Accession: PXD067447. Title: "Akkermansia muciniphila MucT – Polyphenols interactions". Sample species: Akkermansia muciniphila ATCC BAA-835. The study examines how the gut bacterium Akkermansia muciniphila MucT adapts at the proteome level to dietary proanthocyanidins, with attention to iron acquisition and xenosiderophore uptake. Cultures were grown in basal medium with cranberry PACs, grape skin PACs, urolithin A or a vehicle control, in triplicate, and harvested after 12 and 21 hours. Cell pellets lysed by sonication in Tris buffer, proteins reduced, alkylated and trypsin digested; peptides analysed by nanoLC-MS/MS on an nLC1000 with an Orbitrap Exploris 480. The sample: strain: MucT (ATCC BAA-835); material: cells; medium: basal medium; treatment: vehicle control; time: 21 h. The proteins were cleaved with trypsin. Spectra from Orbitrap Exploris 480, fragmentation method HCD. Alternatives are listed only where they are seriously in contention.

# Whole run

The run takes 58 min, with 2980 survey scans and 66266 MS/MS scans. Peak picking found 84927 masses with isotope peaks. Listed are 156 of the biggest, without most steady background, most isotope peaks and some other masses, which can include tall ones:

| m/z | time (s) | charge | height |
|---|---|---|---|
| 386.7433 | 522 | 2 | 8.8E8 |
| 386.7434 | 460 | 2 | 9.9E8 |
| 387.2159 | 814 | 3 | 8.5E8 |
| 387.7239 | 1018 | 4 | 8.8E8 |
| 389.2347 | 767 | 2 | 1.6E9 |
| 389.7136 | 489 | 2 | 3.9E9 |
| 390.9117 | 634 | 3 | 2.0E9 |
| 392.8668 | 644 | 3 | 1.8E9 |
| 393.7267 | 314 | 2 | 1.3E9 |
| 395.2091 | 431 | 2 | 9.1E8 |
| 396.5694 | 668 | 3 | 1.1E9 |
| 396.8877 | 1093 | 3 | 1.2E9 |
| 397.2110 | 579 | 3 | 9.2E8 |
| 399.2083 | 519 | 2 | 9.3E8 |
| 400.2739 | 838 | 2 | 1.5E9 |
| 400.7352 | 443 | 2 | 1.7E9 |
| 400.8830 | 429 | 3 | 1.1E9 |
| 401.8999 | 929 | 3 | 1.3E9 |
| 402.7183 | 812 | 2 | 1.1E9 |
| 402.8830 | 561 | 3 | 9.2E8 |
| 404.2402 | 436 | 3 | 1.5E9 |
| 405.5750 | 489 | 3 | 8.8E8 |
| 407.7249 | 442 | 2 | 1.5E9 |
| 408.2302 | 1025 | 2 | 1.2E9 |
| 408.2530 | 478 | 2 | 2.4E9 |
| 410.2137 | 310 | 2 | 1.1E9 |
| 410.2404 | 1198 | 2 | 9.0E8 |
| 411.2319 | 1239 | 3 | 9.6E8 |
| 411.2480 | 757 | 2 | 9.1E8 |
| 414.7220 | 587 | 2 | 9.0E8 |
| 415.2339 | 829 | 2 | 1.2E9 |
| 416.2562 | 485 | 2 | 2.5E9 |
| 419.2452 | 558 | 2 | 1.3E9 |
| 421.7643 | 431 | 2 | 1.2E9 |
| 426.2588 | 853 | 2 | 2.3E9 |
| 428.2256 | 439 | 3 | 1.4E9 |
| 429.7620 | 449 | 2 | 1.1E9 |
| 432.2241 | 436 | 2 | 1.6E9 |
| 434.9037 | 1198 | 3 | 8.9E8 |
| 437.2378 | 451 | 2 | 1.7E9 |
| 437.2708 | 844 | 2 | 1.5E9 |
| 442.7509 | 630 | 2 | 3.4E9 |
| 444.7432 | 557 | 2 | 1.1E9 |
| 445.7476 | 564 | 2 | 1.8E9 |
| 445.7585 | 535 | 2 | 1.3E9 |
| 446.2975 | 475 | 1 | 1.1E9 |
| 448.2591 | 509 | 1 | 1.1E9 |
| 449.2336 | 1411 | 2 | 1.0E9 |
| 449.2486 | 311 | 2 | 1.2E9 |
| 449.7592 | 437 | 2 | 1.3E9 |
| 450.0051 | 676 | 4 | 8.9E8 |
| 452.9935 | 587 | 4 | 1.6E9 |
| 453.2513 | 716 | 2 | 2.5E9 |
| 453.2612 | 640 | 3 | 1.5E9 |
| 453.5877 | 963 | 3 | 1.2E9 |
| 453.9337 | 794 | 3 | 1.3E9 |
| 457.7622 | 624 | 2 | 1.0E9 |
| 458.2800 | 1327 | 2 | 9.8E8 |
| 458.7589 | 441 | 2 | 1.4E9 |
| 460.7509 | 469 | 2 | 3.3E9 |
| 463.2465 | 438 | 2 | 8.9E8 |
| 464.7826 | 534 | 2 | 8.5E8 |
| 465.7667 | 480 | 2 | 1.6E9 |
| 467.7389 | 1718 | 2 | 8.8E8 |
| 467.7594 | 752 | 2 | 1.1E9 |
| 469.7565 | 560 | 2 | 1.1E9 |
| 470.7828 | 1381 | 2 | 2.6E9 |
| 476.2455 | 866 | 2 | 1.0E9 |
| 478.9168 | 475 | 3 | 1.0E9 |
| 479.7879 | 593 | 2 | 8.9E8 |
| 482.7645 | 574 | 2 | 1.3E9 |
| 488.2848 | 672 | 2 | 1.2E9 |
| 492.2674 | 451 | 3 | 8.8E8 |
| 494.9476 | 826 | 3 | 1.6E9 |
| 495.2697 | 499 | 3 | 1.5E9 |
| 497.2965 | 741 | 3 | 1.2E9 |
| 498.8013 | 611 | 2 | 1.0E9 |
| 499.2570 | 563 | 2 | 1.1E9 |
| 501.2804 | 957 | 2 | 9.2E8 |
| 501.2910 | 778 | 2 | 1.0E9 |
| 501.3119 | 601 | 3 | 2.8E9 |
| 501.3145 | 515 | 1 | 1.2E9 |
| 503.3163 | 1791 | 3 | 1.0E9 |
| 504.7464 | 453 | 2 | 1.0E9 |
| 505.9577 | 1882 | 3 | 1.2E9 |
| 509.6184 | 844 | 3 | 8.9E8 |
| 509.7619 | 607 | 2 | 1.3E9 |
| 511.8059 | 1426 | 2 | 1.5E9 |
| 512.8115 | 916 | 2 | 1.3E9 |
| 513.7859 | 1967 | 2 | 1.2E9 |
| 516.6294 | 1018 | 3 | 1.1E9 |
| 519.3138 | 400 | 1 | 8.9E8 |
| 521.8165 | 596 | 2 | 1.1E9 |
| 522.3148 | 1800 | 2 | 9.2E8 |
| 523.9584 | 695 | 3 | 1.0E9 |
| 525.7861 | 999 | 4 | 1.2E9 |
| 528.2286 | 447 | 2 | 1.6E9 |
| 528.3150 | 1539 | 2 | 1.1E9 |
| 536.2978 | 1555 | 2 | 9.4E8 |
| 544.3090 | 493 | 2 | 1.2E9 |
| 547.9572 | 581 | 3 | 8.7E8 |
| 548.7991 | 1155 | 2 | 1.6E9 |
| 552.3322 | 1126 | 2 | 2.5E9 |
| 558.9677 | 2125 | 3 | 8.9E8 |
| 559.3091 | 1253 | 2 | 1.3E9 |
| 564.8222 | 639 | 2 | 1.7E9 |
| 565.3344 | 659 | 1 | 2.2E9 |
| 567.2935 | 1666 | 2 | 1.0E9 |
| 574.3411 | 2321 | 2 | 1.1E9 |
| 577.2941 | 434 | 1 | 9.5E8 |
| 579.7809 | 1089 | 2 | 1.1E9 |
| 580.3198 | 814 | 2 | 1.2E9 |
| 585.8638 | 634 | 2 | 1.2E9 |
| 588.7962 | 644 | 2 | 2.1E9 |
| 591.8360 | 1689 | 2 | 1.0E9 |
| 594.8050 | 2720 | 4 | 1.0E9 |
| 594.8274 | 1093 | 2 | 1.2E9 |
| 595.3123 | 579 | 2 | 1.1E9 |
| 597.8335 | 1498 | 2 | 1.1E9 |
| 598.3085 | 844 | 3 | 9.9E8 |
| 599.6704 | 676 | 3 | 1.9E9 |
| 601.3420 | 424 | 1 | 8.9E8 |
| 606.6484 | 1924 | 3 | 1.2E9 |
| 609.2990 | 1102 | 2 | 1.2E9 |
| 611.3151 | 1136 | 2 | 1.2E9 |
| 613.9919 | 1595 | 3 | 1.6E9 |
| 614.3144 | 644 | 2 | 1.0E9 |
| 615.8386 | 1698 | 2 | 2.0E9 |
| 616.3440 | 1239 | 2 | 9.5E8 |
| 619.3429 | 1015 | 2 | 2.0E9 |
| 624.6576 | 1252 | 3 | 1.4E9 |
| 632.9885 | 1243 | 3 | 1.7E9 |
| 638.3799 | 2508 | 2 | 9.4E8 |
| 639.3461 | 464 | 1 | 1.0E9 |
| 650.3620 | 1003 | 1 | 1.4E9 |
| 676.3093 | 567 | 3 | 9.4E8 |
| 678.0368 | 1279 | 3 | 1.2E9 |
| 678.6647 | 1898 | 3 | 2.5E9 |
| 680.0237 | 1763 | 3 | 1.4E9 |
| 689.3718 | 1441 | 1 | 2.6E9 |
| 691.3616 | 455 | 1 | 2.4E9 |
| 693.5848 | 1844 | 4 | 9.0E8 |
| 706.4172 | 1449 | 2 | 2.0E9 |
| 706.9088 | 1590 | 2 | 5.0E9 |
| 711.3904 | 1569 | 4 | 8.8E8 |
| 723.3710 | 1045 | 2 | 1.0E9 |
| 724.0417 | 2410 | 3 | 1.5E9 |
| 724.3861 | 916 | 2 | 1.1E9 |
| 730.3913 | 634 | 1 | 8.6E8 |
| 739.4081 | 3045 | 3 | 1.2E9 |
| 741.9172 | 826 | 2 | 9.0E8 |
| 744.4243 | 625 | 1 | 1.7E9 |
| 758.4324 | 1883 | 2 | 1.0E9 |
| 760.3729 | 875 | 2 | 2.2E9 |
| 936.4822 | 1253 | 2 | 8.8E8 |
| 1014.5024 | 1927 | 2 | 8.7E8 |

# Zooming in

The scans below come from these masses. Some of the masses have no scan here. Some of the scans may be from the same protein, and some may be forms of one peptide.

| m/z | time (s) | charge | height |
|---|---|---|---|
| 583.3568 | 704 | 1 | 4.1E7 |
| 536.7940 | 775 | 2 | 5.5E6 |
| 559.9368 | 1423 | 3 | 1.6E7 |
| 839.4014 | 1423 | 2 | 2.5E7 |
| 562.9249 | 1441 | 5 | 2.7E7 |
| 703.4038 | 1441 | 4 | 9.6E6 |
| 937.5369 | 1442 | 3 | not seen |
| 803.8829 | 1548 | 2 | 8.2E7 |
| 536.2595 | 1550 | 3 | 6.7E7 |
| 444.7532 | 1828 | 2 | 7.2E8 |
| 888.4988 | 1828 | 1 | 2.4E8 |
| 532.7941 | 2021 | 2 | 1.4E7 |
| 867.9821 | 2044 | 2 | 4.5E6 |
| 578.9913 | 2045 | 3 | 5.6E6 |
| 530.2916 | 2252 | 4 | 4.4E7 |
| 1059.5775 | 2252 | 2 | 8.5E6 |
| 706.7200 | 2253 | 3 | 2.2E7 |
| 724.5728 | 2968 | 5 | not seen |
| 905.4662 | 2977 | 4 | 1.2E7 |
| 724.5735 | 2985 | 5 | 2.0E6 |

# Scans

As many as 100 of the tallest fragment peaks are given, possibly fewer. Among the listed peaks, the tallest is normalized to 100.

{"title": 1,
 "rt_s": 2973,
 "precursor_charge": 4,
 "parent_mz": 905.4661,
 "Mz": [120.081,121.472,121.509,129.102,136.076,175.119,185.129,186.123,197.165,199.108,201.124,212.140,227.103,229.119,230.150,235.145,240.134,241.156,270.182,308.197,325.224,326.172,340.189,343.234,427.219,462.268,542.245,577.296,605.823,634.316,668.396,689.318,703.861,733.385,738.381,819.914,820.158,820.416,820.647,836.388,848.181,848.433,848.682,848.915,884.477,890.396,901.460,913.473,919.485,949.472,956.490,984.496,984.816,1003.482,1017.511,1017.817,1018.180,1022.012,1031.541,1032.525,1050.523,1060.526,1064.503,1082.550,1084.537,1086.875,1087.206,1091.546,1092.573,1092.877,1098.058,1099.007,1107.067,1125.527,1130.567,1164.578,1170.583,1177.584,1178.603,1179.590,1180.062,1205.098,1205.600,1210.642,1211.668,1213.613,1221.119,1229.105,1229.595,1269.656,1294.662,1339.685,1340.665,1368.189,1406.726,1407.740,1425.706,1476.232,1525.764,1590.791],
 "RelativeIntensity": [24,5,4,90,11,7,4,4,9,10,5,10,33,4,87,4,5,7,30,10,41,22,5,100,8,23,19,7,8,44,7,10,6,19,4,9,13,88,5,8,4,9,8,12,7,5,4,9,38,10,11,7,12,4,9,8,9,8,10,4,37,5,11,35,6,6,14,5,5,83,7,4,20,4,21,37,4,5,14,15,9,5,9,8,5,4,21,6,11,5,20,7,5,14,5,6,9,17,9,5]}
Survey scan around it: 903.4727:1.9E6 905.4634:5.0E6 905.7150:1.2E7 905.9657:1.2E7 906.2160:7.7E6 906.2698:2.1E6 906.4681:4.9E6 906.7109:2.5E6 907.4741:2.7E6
Fragment annotation: y1 at 175.119, y4 at 462.268, y5 at 577.296, y6 at 634.316, y7 at 733.385, y8 at 820.416, y9 at 919.485, y10 at 1082.550, y11 at 1210.642, y11^2 at 605.823, y12 at 1339.685, y15^2 at 848.915, y17^2 at 956.490, y18^2 at 1022.012, y19^2 at 1050.523, y20^2 at 1107.067, y20^3 at 738.381, y21^2 at 1164.578, y22^2 at 1221.119, y23^2 at 1294.662, y24^2 at 1368.189, y25^2 at 1425.706, y26^2 at 1476.232, y26^3 at 984.496, y27^2 at 1525.764, y27^3 at 1017.511, y28^3 at 1060.526, y29^3 at 1092.877, y30^3 at 1130.567, y30^4 at 848.181, b2 at 230.150, b3 at 343.234, b6 at 668.396, b8 at 884.477, b9 at 1031.541, b10 at 1178.603, b12 at 1406.726, b12^2 at 703.861, b21^2 at 1205.098, y20-H2O^2 at 1098.058, b2-H2O at 212.140, b3-H2O at 325.224, internal-PE-CO at 199.108, internal-VT at 201.124, internal-PE at 227.103, internal-EV at 229.119, internal-PEV at 326.172, internal-LPE at 340.189, internal-PEVT at 427.219, internal-PEVTD at 542.245, internal-PEVTDF at 689.318, imm(F) at 120.081, imm(Y) at 136.076, y30^4+i at 848.433, y30^4+2i at 848.682, b21^2+i at 1205.600, b12+i at 1407.740
Ranking:
1. TKLPEVTDFFIDLGMSKEEVEKYVSVGDSVTR, probability 99%
Source protein: Peptidase M42 family protein (Amuc_0867, B2UQG5)

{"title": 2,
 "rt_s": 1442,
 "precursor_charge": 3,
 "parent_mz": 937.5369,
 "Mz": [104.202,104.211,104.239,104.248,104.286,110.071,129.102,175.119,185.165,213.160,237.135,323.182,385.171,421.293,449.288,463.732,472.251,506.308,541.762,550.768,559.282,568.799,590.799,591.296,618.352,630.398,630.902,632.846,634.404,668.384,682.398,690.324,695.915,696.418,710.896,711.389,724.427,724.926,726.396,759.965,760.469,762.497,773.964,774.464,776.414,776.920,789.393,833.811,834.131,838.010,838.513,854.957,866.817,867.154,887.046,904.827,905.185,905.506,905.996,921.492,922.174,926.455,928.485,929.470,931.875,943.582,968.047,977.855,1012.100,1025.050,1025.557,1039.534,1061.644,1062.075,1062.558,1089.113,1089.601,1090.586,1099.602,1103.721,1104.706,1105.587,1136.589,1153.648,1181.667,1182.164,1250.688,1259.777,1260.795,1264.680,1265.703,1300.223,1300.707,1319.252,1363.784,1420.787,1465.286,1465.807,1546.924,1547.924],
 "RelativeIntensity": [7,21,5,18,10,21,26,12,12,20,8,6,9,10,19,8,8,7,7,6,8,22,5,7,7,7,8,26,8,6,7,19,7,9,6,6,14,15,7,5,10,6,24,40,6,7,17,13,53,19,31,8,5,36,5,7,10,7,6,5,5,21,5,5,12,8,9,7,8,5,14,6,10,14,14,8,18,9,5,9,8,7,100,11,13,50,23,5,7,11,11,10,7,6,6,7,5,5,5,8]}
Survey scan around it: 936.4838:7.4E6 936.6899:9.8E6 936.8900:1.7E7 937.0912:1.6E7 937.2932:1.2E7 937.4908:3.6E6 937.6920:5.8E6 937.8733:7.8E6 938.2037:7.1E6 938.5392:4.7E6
Fragment annotation: y1 at 175.119, y4 at 472.251, y5 at 559.282, y6 at 690.324, y7 at 789.393, y8 at 926.455, y8^2 at 463.732, y9 at 1039.534, y10 at 1136.589, y10^2 at 568.799, y11 at 1264.680, y11^2 at 632.846, y13 at 1420.787, y13^2 at 710.896, y14^2 at 776.414, y19^2 at 1025.050, y20^2 at 1089.113, y22^2 at 1181.667, y24^3 at 866.817, b2 at 213.160, b4 at 449.288, b5 at 506.308, b6 at 634.404, b7 at 762.497, b12 at 1259.777, b12^2 at 630.398, b13^2 at 695.915, b14^2 at 724.427, b15 at 1546.924, b15^2 at 773.964, b16^2 at 838.010, a2 at 185.165, a4 at 421.293, prec-NH3^3 at 931.875, internal-HGK at 323.182, internal-SPAE at 385.171, imm(H) at 110.071, b12^2+i at 630.902, b13^2+i at 696.418, b14^2+i at 724.926, b15^2+i at 774.464, y14^2+i at 776.920, b16^2+i at 838.513, b15+i at 1547.924
Ranking:
1. VIVHGKKDLIGVMGVKPIHVMSPAER, probability 99%
Source protein: Peptidase M42 family protein (Amuc_0867, B2UQG5)

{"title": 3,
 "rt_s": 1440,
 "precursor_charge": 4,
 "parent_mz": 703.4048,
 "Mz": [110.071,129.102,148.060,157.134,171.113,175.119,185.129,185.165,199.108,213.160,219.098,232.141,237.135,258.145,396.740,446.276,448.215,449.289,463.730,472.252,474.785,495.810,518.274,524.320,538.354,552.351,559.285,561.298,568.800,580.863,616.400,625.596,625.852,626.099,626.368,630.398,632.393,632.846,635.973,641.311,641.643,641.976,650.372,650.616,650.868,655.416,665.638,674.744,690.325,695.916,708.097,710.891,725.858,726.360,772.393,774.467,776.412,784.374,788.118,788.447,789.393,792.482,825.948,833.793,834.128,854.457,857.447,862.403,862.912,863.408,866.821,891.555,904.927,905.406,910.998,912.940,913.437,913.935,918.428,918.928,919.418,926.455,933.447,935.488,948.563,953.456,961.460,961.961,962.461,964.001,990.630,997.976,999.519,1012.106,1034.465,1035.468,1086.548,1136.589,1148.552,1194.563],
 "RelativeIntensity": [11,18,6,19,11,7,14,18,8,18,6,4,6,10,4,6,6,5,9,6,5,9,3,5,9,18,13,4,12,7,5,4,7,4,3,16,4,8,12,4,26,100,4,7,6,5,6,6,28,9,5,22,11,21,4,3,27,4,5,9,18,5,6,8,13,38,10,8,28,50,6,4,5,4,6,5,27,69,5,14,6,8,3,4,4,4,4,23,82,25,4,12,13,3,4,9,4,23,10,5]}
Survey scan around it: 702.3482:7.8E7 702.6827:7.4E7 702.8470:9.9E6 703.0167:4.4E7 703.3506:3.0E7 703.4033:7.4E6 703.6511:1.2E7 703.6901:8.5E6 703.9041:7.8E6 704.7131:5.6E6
Same neutral mass as scan 2, in a different charge state and at about the same time. Shared peaks include that scan's y8, y8^2, y10, y10^2, y11^2, y13^2, y14^2 and y24^3.
Fragment annotation: y1 at 175.119, y4 at 472.252, y5 at 559.285, y6 at 690.325, y7 at 789.393, y8 at 926.455, y8^2 at 463.730, y10 at 1136.589, y10^2 at 568.800, y11^2 at 632.846, y13^2 at 710.891, y14^2 at 776.412, y15^2 at 825.948, y16^2 at 854.457, y17^2 at 910.998, y23^3 at 833.793, y23^4 at 625.596, y24^3 at 866.821, b2 at 213.160, b4 at 449.289, b9^2 at 495.810, b10^2 at 552.351, b11^2 at 580.863, b12^2 at 630.398, b13^2 at 695.916, b19^3 at 674.744, a2 at 185.165, imm(H) at 110.071, y23^4+i at 625.852, y23^4+2i at 626.099, y23^3+i at 834.128
Ranking:
1. VIVHGKKDLIGVMGVKPIHVMSPAER, probability 99%
Source protein: Peptidase M42 family protein (Amuc_0867, B2UQG5)

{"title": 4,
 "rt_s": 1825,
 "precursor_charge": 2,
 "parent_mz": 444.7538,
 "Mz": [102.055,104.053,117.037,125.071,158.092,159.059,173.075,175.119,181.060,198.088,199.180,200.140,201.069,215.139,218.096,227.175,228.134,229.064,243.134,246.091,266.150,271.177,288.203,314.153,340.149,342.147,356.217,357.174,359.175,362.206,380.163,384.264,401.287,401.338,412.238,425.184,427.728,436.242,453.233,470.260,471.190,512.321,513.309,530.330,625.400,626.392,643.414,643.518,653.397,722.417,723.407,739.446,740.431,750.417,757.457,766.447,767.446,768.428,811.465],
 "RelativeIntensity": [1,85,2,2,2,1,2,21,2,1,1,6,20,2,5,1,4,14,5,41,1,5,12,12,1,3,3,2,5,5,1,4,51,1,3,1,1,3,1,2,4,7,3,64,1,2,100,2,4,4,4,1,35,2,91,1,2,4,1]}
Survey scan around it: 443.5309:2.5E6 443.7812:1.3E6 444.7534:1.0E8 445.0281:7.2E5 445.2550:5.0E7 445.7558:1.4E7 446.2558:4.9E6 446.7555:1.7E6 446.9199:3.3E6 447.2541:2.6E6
Fragment annotation: y1 at 175.119, y2 at 288.203, y3 at 401.287, y4 at 530.330, y5 at 643.414, y6 at 757.457, b2 at 246.091, b3 at 359.175, y1-NH3 at 158.092, y2-NH3 at 271.177, y3-NH3 at 384.264, y4-H2O at 512.321, y5-H2O at 625.400, y5-NH3 at 626.392, y6-H2O at 739.446, y6-NH3 at 740.431, b2-NH3 at 229.064, b3-NH3 at 342.147, b4-NH3 at 471.190, a2 at 218.096, prec-NH3^2 at 436.242, internal-LL-CO at 199.180, internal-NL-CO at 200.140, internal-LE-CO at 215.139, internal-LL at 227.175, internal-NL at 228.134, internal-LE at 243.134, internal-LEL at 356.217, internal-NLE at 357.174, internal-NLEL at 470.260, imm(E) at 102.055, imm(M) at 104.053
Ranking:
1. MNLELLR, probability 99%
Source protein: Peptidase M42 family protein (Amuc_0867, B2UQG5)

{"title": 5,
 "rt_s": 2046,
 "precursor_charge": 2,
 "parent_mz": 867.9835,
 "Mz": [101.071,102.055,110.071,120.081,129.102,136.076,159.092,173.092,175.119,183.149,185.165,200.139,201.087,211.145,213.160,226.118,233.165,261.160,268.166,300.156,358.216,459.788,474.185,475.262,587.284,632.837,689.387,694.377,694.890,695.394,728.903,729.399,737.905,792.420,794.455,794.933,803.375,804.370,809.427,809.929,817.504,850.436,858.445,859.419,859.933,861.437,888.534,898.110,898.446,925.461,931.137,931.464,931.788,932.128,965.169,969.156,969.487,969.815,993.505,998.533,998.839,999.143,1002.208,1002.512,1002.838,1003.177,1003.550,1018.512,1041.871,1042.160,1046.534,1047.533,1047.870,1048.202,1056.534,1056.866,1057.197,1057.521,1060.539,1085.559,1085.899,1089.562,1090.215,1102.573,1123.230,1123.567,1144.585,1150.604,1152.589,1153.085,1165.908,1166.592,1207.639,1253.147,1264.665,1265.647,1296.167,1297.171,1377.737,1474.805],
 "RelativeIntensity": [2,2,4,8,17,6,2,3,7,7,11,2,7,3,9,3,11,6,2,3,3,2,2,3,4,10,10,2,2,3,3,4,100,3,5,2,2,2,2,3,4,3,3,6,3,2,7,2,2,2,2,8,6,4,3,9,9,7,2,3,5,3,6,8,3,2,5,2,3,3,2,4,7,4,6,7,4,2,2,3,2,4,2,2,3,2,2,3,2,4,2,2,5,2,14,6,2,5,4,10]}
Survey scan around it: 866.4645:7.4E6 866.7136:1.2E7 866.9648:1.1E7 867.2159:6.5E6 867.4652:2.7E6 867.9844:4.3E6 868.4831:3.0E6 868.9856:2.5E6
Fragment annotation: y1 at 175.119, y4 at 475.262, y6 at 689.387, y7 at 817.504, y8 at 888.534, y9 at 1003.550, y10 at 1150.604, y11 at 1207.639, y12 at 1264.665, y12^2 at 632.837, y13 at 1377.737, y14 at 1474.805, y14^2 at 737.905, y15^2 at 794.455, b2 at 261.160, b3 at 358.216, y14-H2O^2 at 728.903, y14-NH3^2 at 729.399, a2 at 233.165, internal-TA at 173.092, internal-LP-CO at 183.149, internal-AK at 200.139, internal-LP at 211.145, internal-PLG at 268.166, internal-PLGGFD at 587.284, imm(Q) at 101.071, imm(F) at 120.081
Ranking:
1. FLPLGGFDAKTLTAQR, probability 99%
Source protein: Peptidase M42 family protein (Amuc_0867, B2UQG5)

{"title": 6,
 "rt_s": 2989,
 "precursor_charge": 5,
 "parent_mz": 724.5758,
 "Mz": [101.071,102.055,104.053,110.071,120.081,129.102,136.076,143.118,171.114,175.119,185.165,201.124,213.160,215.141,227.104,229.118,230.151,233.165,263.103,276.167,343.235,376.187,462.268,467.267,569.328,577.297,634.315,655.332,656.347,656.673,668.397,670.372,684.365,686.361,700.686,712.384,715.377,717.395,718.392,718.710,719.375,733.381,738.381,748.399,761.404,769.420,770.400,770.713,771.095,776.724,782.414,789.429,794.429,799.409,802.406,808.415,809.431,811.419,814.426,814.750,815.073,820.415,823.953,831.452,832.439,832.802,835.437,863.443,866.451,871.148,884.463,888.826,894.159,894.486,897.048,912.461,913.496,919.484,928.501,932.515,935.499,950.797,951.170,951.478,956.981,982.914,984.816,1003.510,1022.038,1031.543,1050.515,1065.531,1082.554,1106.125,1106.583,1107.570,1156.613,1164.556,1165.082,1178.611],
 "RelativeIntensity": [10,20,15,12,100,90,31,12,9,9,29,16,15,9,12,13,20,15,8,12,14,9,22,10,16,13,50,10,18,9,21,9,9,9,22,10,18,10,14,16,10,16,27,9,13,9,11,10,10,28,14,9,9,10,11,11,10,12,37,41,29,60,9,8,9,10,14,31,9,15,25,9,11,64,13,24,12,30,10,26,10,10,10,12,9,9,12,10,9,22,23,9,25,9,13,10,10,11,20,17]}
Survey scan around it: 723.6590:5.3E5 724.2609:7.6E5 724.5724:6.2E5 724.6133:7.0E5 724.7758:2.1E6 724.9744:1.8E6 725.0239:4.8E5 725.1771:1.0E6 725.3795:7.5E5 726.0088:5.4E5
The same neutral mass as scan 1, in a different charge state and at about the same time. Shared peaks include scan 1's y6, y7, y8, y9, y10, y19^2, y20^3 and y21^2.
Fragment annotation: y1 at 175.119, y2 at 276.167, y4 at 462.268, y5 at 577.297, y6 at 634.315, y7 at 733.381, y8 at 820.415, y9 at 919.484, y10 at 1082.554, y19^2 at 1050.515, y19^3 at 700.686, y20^3 at 738.381, y21^2 at 1164.556, y21^3 at 776.724, y22^3 at 814.426, y23^3 at 863.443, y24^3 at 912.461, y25^3 at 950.797, b2 at 230.151, b3 at 343.235, b5 at 569.328, b6 at 668.397, b8 at 884.463, b9 at 1031.543, b10 at 1178.611, y7-H2O at 715.377, y8-H2O at 802.406, y10-NH3 at 1065.531, b8-H2O at 866.451, internal-LG-CO at 143.118, internal-LG at 171.114, internal-VT at 201.124, internal-PE at 227.104, internal-EV at 229.118, internal-DF at 263.103, internal-FID at 376.187, imm(E) at 102.055, imm(M) at 104.053, imm(F) at 120.081, imm(Y) at 136.076
Ranking:
1. TKLPEVTDFFIDLGMSKEEVEKYVSVGDSVTR, probability 99%
Source protein: Peptidase M42 family protein (Amuc_0867, B2UQG5)

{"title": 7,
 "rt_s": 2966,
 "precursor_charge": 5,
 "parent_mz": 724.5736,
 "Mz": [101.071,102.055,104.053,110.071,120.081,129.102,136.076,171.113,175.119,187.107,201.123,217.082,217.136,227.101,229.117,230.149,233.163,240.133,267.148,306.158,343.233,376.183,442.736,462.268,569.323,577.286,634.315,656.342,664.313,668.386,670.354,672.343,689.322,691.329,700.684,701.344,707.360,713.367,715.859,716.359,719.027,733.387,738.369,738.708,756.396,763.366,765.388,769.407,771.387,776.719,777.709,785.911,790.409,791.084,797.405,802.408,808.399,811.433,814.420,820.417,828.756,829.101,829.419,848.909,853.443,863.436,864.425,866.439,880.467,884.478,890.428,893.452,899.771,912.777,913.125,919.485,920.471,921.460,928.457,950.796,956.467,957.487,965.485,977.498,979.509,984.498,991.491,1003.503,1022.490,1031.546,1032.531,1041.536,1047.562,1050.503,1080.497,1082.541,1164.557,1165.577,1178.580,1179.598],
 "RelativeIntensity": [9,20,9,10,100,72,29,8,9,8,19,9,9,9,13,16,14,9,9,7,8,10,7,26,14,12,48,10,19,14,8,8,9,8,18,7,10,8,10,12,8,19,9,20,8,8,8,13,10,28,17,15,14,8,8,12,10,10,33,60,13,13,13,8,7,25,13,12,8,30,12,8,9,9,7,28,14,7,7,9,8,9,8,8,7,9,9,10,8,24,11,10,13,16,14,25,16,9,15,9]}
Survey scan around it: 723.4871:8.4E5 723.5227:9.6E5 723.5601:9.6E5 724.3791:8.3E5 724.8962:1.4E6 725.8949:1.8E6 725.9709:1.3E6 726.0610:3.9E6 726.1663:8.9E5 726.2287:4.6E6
The same neutral mass as scan 1, at another charge and at about the same time. The peaks in common include that scan's y8, y9, y10, y15^2, y19^2, y20^3, y21^2 and y26^3.
Fragment annotation: y1 at 175.119, y4 at 462.268, y5 at 577.286, y6 at 634.315, y7 at 733.387, y8 at 820.417, y9 at 919.485, y10 at 1082.541, y12^2 at 670.354, y15^2 at 848.909, y19^2 at 1050.503, y19^3 at 700.684, y20^3 at 738.369, y21^2 at 1164.557, y21^3 at 776.719, y22^3 at 814.420, y23^3 at 863.436, y25^3 at 950.796, y26^3 at 984.498, b2 at 230.149, b3 at 343.233, b5 at 569.323, b6 at 668.386, b8 at 884.478, b8^2 at 442.736, b9 at 1031.546, y7-NH3 at 716.359, y8-H2O at 802.408, internal-LG at 171.113, internal-VS at 187.107, internal-VT at 201.123, internal-TD at 217.082, internal-PE at 227.101, internal-EV at 229.117, internal-FID at 376.183, imm(E) at 102.055, imm(M) at 104.053, imm(F) at 120.081, imm(Y) at 136.076, y20^3+i at 738.708
Ranking:
1. TKLPEVTDFFIDLGMSKEEVEKYVSVGDSVTR, probability 99%
Source protein: Peptidase M42 family protein (Amuc_0867, B2UQG5)

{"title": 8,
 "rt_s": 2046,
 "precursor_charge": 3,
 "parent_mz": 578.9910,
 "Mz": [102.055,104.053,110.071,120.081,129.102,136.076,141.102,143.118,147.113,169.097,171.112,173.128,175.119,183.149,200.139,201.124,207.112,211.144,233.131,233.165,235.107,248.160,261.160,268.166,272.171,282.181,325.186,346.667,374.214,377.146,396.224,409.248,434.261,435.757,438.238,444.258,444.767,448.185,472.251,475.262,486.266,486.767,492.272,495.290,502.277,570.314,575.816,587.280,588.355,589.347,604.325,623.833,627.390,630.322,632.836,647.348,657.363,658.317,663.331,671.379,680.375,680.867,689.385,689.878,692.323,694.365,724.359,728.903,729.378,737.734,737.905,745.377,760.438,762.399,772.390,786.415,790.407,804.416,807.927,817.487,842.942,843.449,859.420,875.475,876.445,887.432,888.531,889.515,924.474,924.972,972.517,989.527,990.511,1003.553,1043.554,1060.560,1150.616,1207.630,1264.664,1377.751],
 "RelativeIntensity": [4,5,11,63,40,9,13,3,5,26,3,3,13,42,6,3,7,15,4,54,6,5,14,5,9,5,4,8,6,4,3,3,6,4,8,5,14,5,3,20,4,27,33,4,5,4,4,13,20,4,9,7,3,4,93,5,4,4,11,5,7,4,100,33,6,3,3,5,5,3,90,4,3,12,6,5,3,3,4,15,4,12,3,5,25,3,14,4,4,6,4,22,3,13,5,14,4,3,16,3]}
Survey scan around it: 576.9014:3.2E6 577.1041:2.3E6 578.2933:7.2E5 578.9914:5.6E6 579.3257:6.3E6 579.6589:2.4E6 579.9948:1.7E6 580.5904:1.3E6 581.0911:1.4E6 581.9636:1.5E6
The same neutral mass as scan 5, in a different charge state and at about the same time. The peaks in common include scan 5's y7, y8, y9, y10, y12, y12^2, y13 and y14^2.
Fragment annotation: y1 at 175.119, y3 at 374.214, y4 at 475.262, y7 at 817.487, y7^2 at 409.248, y8 at 888.531, y8^2 at 444.767, y9 at 1003.553, y9^2 at 502.277, y10 at 1150.616, y10^2 at 575.816, y11^2 at 604.325, y12 at 1264.664, y12^2 at 632.836, y13 at 1377.751, y14^2 at 737.905, y14^3 at 492.272, b2 at 261.160, y6-H2O at 671.379, y8-H2O^2 at 435.757, y12-H2O^2 at 623.833, y13-H2O^2 at 680.375, y13-NH3^2 at 680.867, y14-H2O^2 at 728.903, a2 at 233.165, internal-LG-CO at 143.118, internal-LG at 171.112, internal-LP-CO at 183.149, internal-AK at 200.139, internal-LP at 211.144, internal-PLG at 268.166, internal-PLGG at 325.186, internal-GGFD at 377.146, internal-PLGGFD at 587.280, imm(F) at 120.081
Ranking:
1. FLPLGGFDAKTLTAQR, probability 99%
Source protein: Peptidase M42 family protein (Amuc_0867, B2UQG5)
Likely also present: HRWPDPGELDFLPR, charge 3, m/z 578.96; its peaks: y2 at 272.171, y5 at 647.348, b5 at 692.323, y6 at 760.438, y9 at 1043.554

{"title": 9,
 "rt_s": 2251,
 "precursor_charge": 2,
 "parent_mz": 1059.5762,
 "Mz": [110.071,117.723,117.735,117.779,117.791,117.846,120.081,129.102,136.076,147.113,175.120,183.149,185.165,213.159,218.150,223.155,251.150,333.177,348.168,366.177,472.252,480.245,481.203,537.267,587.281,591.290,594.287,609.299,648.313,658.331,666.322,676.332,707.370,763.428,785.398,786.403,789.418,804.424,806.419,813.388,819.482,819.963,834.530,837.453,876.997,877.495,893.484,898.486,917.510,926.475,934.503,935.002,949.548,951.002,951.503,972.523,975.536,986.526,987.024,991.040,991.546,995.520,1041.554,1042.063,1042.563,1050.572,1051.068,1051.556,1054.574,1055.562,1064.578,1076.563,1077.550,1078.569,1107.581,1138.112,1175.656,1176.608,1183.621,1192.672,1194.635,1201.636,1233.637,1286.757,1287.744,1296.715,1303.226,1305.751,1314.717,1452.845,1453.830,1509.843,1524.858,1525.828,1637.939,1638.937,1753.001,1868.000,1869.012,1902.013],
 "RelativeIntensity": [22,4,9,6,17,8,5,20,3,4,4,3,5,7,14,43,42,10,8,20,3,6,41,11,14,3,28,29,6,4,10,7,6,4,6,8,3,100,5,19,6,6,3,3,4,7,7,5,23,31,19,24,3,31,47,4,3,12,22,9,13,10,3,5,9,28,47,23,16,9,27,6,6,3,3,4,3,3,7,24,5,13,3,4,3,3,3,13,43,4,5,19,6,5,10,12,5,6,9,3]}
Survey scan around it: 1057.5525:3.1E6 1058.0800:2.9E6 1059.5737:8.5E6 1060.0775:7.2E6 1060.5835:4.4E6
Fragment annotation: y1 at 147.113, y2 at 218.150, y3 at 333.177, y4 at 480.245, y5 at 537.267, y6 at 594.287, y7 at 707.370, y8 at 804.424, y9 at 917.510, y10 at 1064.578, y11 at 1192.672, y12 at 1305.751, y14 at 1509.843, y15 at 1637.939, y15^2 at 819.482, y16^2 at 876.997, y17 at 1868.000, y17^2 at 934.503, y18^2 at 991.040, b2 at 251.150, b3 at 366.177, b4 at 481.203, b5 at 609.299, b6 at 666.322, b7 at 813.388, b8 at 926.475, b9 at 1054.574, b10 at 1201.636, b11 at 1314.717, b13 at 1524.858, b15^2 at 819.963, b16^2 at 893.484, b17^2 at 951.002, b18^2 at 986.526, y1-H2O at 129.102, y11-NH3 at 1175.656, y12-H2O at 1287.744, b3-H2O at 348.168, b5-H2O at 591.290, b6-H2O at 648.313, b10-H2O at 1183.621, b11-H2O at 1296.715, a2 at 223.155, a7 at 785.398, prec-H2O^2 at 1050.572, prec-NH3^2 at 1051.068, internal-PLGGF at 472.252, internal-PLGGFD at 587.281, imm(H) at 110.071, imm(F) at 120.081, y16^2+i at 877.495, y17^2+i at 935.002, b17^2+i at 951.503, b18^2+i at 987.024, y18^2+i at 991.546, y15+i at 1638.937, y17+i at 1869.012
Ranking:
1. HIDDKGFIKFLPLGGFDAK, probability 99%
Source protein: Peptidase M42 family protein (Amuc_0867, B2UQG5)

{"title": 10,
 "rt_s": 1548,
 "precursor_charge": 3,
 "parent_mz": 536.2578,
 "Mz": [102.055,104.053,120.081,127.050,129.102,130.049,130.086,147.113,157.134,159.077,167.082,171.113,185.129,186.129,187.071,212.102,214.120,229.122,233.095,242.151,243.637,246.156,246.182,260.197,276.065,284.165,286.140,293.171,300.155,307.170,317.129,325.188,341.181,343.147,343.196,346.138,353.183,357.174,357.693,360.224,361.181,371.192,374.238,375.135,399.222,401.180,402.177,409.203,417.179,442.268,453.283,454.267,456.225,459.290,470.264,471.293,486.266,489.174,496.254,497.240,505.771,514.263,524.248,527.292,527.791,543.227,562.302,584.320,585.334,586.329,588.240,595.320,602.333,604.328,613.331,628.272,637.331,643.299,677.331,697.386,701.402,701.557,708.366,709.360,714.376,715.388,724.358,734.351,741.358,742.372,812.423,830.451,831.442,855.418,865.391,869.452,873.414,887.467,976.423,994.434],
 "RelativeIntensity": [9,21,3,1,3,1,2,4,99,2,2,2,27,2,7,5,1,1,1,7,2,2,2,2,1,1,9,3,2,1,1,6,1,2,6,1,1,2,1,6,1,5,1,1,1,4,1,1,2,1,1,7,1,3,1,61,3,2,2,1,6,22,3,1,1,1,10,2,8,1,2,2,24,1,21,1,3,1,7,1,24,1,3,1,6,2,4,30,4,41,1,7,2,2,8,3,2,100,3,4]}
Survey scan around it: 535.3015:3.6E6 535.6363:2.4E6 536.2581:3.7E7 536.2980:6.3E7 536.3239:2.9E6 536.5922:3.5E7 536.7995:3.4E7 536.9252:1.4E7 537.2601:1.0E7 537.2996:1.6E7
Fragment annotation: y1 at 147.113, y2 at 246.182, y3 at 360.224, y4 at 459.290, y5 at 562.302, y6 at 677.331, y7 at 734.351, y8 at 865.391, y9 at 994.434, b3 at 401.180, b4 at 514.263, b5 at 613.331, b5^2 at 307.170, b6 at 742.372, b7 at 873.414, y1-H2O at 129.102, y1-NH3 at 130.086, y3-NH3 at 343.196, y4-NH3 at 442.268, y9-H2O at 976.423, b4-H2O at 496.254, b4-NH3 at 497.240, b5-H2O at 595.320, b6-H2O at 724.358, a1 at 102.055, a4 at 486.266, a5 at 585.334, a6 at 714.376, internal-GDC at 276.065, internal-CVN at 317.129, internal-GDCV at 375.135, internal-VEMG at 417.179, imm(M) at 104.053
Ranking:
1. ERDLVEMGDCVNVK, probability 99%
Source protein: Peptidase M42 family protein (Amuc_0867, B2UQG5)
Likely also present: AIGEVMPNLK, charge 2, m/z 536.30; its peaks: b2 at 185.129, b3 at 242.151, y2 at 260.197, b4 at 371.192, y3 at 374.238, b5 at 470.264, y4 at 471.293, y5 at 602.333, y6 at 701.402, y7 at 830.451, y8 at 887.467

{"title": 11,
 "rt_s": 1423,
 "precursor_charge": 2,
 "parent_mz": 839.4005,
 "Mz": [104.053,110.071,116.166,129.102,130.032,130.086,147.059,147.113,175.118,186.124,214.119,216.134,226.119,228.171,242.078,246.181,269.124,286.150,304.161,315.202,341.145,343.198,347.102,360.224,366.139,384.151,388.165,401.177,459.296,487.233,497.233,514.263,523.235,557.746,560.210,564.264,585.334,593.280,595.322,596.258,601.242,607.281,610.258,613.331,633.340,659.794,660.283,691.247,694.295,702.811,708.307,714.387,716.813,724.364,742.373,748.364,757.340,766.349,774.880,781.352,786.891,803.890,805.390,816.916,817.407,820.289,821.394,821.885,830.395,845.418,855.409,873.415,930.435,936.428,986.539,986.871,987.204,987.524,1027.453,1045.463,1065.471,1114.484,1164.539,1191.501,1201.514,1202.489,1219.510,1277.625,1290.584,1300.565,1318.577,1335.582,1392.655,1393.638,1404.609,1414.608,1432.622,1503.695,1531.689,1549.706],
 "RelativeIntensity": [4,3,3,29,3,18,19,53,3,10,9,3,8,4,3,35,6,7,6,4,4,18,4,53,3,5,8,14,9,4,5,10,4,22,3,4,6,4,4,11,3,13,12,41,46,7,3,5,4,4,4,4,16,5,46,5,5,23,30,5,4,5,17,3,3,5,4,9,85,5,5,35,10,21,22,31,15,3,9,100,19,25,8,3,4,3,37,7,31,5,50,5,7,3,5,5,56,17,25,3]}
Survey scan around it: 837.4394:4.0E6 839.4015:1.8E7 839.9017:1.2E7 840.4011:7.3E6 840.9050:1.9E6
Against scan 10, the neutral mass is about 71.03 Da heavier. The peaks in common include scan 10's b4, b5, b6, b7, y1, y2, y3 and y4. Shifted by that mass: scan 10's y5 to 633.340, y6 to 748.364, y7 to 805.390, y8 to 936.428, y9 to 1065.471.
Fragment annotation: y1 at 147.113, y2 at 246.181, y3 at 360.224, y4 at 459.296, y5 at 633.340, y6 at 748.364, y7 at 805.390, y8 at 936.428, y9 at 1065.471, y10 at 1164.539, y11 at 1277.625, y12 at 1392.655, y13^2 at 774.880, b2 at 286.150, b3 at 401.177, b4 at 514.263, b5 at 613.331, b6 at 742.373, b7 at 873.415, b8 at 930.435, b9 at 1045.463, b9^2 at 523.235, b10 at 1219.510, b10^2 at 610.258, b11 at 1318.577, b11^2 at 659.794, b12 at 1432.622, b12^2 at 716.813, b13 at 1531.689, b13^2 at 766.349, y1-H2O at 129.102, y1-NH3 at 130.086, y2-H2O at 228.171, y3-NH3 at 343.198, b2-NH3 at 269.124, b3-NH3 at 384.151, b4-NH3 at 497.233, b5-H2O at 595.322, b6-H2O at 724.364, b7-H2O at 855.409, b9-H2O at 1027.453, b10-NH3 at 1202.489, b11-H2O at 1300.565, b12-H2O at 1414.608, b12-NH3^2 at 708.307, b13-H2O^2 at 757.340, a5 at 585.334, a7 at 845.418, a11 at 1290.584, a13 at 1503.695, prec-H2O^2 at 830.395, internal-VN-CO at 186.124, internal-VN at 214.119, internal-GDC(+71.04) at 347.102, internal-C(+71.04)VN at 388.165, internal-C(+71.04)VNV at 487.233, imm(M) at 104.053
Ranking:
1. ERDLVEMGDC(+71.04)VNVK, probability 90%
Source protein: Peptidase M42 family protein (Amuc_0867, B2UQG5)

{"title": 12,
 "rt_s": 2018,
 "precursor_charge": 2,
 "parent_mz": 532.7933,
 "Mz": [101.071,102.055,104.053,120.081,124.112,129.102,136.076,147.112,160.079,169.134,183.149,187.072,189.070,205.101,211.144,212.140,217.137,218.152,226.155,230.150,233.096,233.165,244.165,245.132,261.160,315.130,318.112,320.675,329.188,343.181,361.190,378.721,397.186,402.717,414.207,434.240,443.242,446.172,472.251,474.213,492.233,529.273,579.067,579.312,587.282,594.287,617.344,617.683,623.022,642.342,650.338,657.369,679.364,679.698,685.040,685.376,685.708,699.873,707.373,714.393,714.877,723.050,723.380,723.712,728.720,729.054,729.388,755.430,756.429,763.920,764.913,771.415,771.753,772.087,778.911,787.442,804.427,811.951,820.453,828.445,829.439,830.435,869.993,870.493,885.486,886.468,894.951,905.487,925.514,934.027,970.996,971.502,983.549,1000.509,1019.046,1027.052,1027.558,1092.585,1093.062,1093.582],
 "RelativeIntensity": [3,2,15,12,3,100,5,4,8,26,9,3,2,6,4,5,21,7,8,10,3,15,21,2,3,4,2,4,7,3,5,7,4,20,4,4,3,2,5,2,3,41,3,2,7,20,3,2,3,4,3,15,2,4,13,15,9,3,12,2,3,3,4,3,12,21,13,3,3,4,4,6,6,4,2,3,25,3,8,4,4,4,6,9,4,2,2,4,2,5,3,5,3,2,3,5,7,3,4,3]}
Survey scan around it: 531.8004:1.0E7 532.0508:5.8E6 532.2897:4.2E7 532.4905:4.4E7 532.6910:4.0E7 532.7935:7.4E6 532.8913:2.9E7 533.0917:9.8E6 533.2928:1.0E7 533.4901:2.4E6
Against scan 8, the neutral mass is about 670.38 Da lighter. The peaks in common include scan 8's b2. Moved by the same mass, divided by the ion's charge: scan 8's y7 to 147.112 (y1 here), y8 to 218.152 (y2 here), y12 to 594.287 (y6 here), y13 to 707.373 (y7 here), y14^2 to 402.717 (y8^2 here).
Fragment annotation: y1 at 147.112, y2 at 218.152, y6 at 594.287, y7 at 707.373, y8 at 804.427, y8^2 at 402.717, b2 at 261.160, y1-H2O at 129.102, b7-H2O at 714.393, a2 at 233.165, imm(F) at 120.081
Ranking:
1. FLPLGGFDAK, probability 99%
Source protein: Peptidase M42 family protein (Amuc_0867, B2UQG5)

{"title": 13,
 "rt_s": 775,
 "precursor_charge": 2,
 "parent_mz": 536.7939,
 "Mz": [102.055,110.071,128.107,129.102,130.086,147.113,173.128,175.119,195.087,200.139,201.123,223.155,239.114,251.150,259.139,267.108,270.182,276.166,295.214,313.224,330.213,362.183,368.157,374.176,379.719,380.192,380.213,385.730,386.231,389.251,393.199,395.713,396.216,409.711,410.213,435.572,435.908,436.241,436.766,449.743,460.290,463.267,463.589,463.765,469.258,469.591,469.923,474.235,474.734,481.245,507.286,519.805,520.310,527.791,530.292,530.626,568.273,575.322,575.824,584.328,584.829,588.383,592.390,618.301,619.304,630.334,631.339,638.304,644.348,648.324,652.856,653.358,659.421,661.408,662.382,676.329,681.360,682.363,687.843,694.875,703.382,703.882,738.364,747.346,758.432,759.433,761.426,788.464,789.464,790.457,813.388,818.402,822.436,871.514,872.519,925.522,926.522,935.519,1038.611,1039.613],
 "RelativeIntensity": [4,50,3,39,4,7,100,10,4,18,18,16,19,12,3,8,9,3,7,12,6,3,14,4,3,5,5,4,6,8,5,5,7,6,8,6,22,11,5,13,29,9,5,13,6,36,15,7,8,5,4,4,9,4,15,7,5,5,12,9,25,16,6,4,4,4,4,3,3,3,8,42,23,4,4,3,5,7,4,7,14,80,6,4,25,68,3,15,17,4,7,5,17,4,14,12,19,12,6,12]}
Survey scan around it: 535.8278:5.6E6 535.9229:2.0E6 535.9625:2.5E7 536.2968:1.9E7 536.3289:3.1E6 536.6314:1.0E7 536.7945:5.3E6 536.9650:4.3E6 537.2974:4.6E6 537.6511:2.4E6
Against scan 9, the neutral mass is about 1045.56 Da lighter. Recurring here: scan 9's b2, b7 and y1. Moved by the same mass: that scan's y17 to 822.436 (y7 here).
Fragment annotation: y1 at 147.113, y7 at 822.436, y8 at 935.519, b2 at 251.150, b7 at 813.388, y1-H2O at 129.102, y1-NH3 at 130.086, a2 at 223.155, prec-H2O^2 at 527.791, imm(H) at 110.071
Ranking:
1. HIDDKGFIK, probability 90%
Source protein: Peptidase M42 family protein (Amuc_0867, B2UQG5)
Likely also present: SITHELHEAKAITR, charge 3, m/z 535.96; its peaks: y1 at 175.119, b2 at 201.123, y2 at 276.166, y3 at 389.251, y4 at 460.290, b5 at 568.273, y5 at 588.383, y6 at 659.421, b6 at 681.360, y7 at 788.464, y8 at 925.522, y9 at 1038.611

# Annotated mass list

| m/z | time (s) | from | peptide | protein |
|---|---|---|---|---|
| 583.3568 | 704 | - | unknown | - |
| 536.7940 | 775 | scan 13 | HIDDKGFIK | Peptidase M42 family protein (B2UQG5) |
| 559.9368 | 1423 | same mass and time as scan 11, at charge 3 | ERDLVEMGDC(+71.04)VNVK | Peptidase M42 family protein (B2UQG5) |
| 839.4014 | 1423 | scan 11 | ERDLVEMGDC(+71.04)VNVK | Peptidase M42 family protein (B2UQG5) |
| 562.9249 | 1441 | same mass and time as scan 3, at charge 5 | VIVHGKKDLIGVMGVKPIHVMSPAER | Peptidase M42 family protein (B2UQG5) |
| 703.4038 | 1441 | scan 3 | VIVHGKKDLIGVMGVKPIHVMSPAER | Peptidase M42 family protein (B2UQG5) |
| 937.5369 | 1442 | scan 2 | VIVHGKKDLIGVMGVKPIHVMSPAER | Peptidase M42 family protein (B2UQG5) |
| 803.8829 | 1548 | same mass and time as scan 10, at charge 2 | ERDLVEMGDCVNVK | Peptidase M42 family protein (B2UQG5) |
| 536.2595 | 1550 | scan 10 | ERDLVEMGDCVNVK | Peptidase M42 family protein (B2UQG5) |
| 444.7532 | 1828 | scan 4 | MNLELLR | Peptidase M42 family protein (B2UQG5) |
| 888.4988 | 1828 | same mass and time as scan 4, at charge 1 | MNLELLR | Peptidase M42 family protein (B2UQG5) |
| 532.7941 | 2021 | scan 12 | FLPLGGFDAK | Peptidase M42 family protein (B2UQG5) |
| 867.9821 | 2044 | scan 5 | FLPLGGFDAKTLTAQR | Peptidase M42 family protein (B2UQG5) |
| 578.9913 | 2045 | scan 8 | FLPLGGFDAKTLTAQR | Peptidase M42 family protein (B2UQG5) |
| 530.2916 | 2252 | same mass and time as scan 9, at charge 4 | HIDDKGFIKFLPLGGFDAK | Peptidase M42 family protein (B2UQG5) |
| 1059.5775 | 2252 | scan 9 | HIDDKGFIKFLPLGGFDAK | Peptidase M42 family protein (B2UQG5) |
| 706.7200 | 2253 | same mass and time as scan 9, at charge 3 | HIDDKGFIKFLPLGGFDAK | Peptidase M42 family protein (B2UQG5) |
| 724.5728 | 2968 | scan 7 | TKLPEVTDFFIDLGMSKEEVEKYVSVGDSVTR | Peptidase M42 family protein (B2UQG5) |
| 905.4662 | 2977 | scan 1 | TKLPEVTDFFIDLGMSKEEVEKYVSVGDSVTR | Peptidase M42 family protein (B2UQG5) |
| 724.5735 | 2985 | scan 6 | TKLPEVTDFFIDLGMSKEEVEKYVSVGDSVTR | Peptidase M42 family protein (B2UQG5) |

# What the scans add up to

- Scans 1, 2, 3, 4, 5, 6, 7, 8, 9, 10, 11, 12 and 13: 8 peptides of Peptidase M42 family protein (Amuc_0867, B2UQG5). These scans cover residues 1-7 and 73-169 of its 382 residues.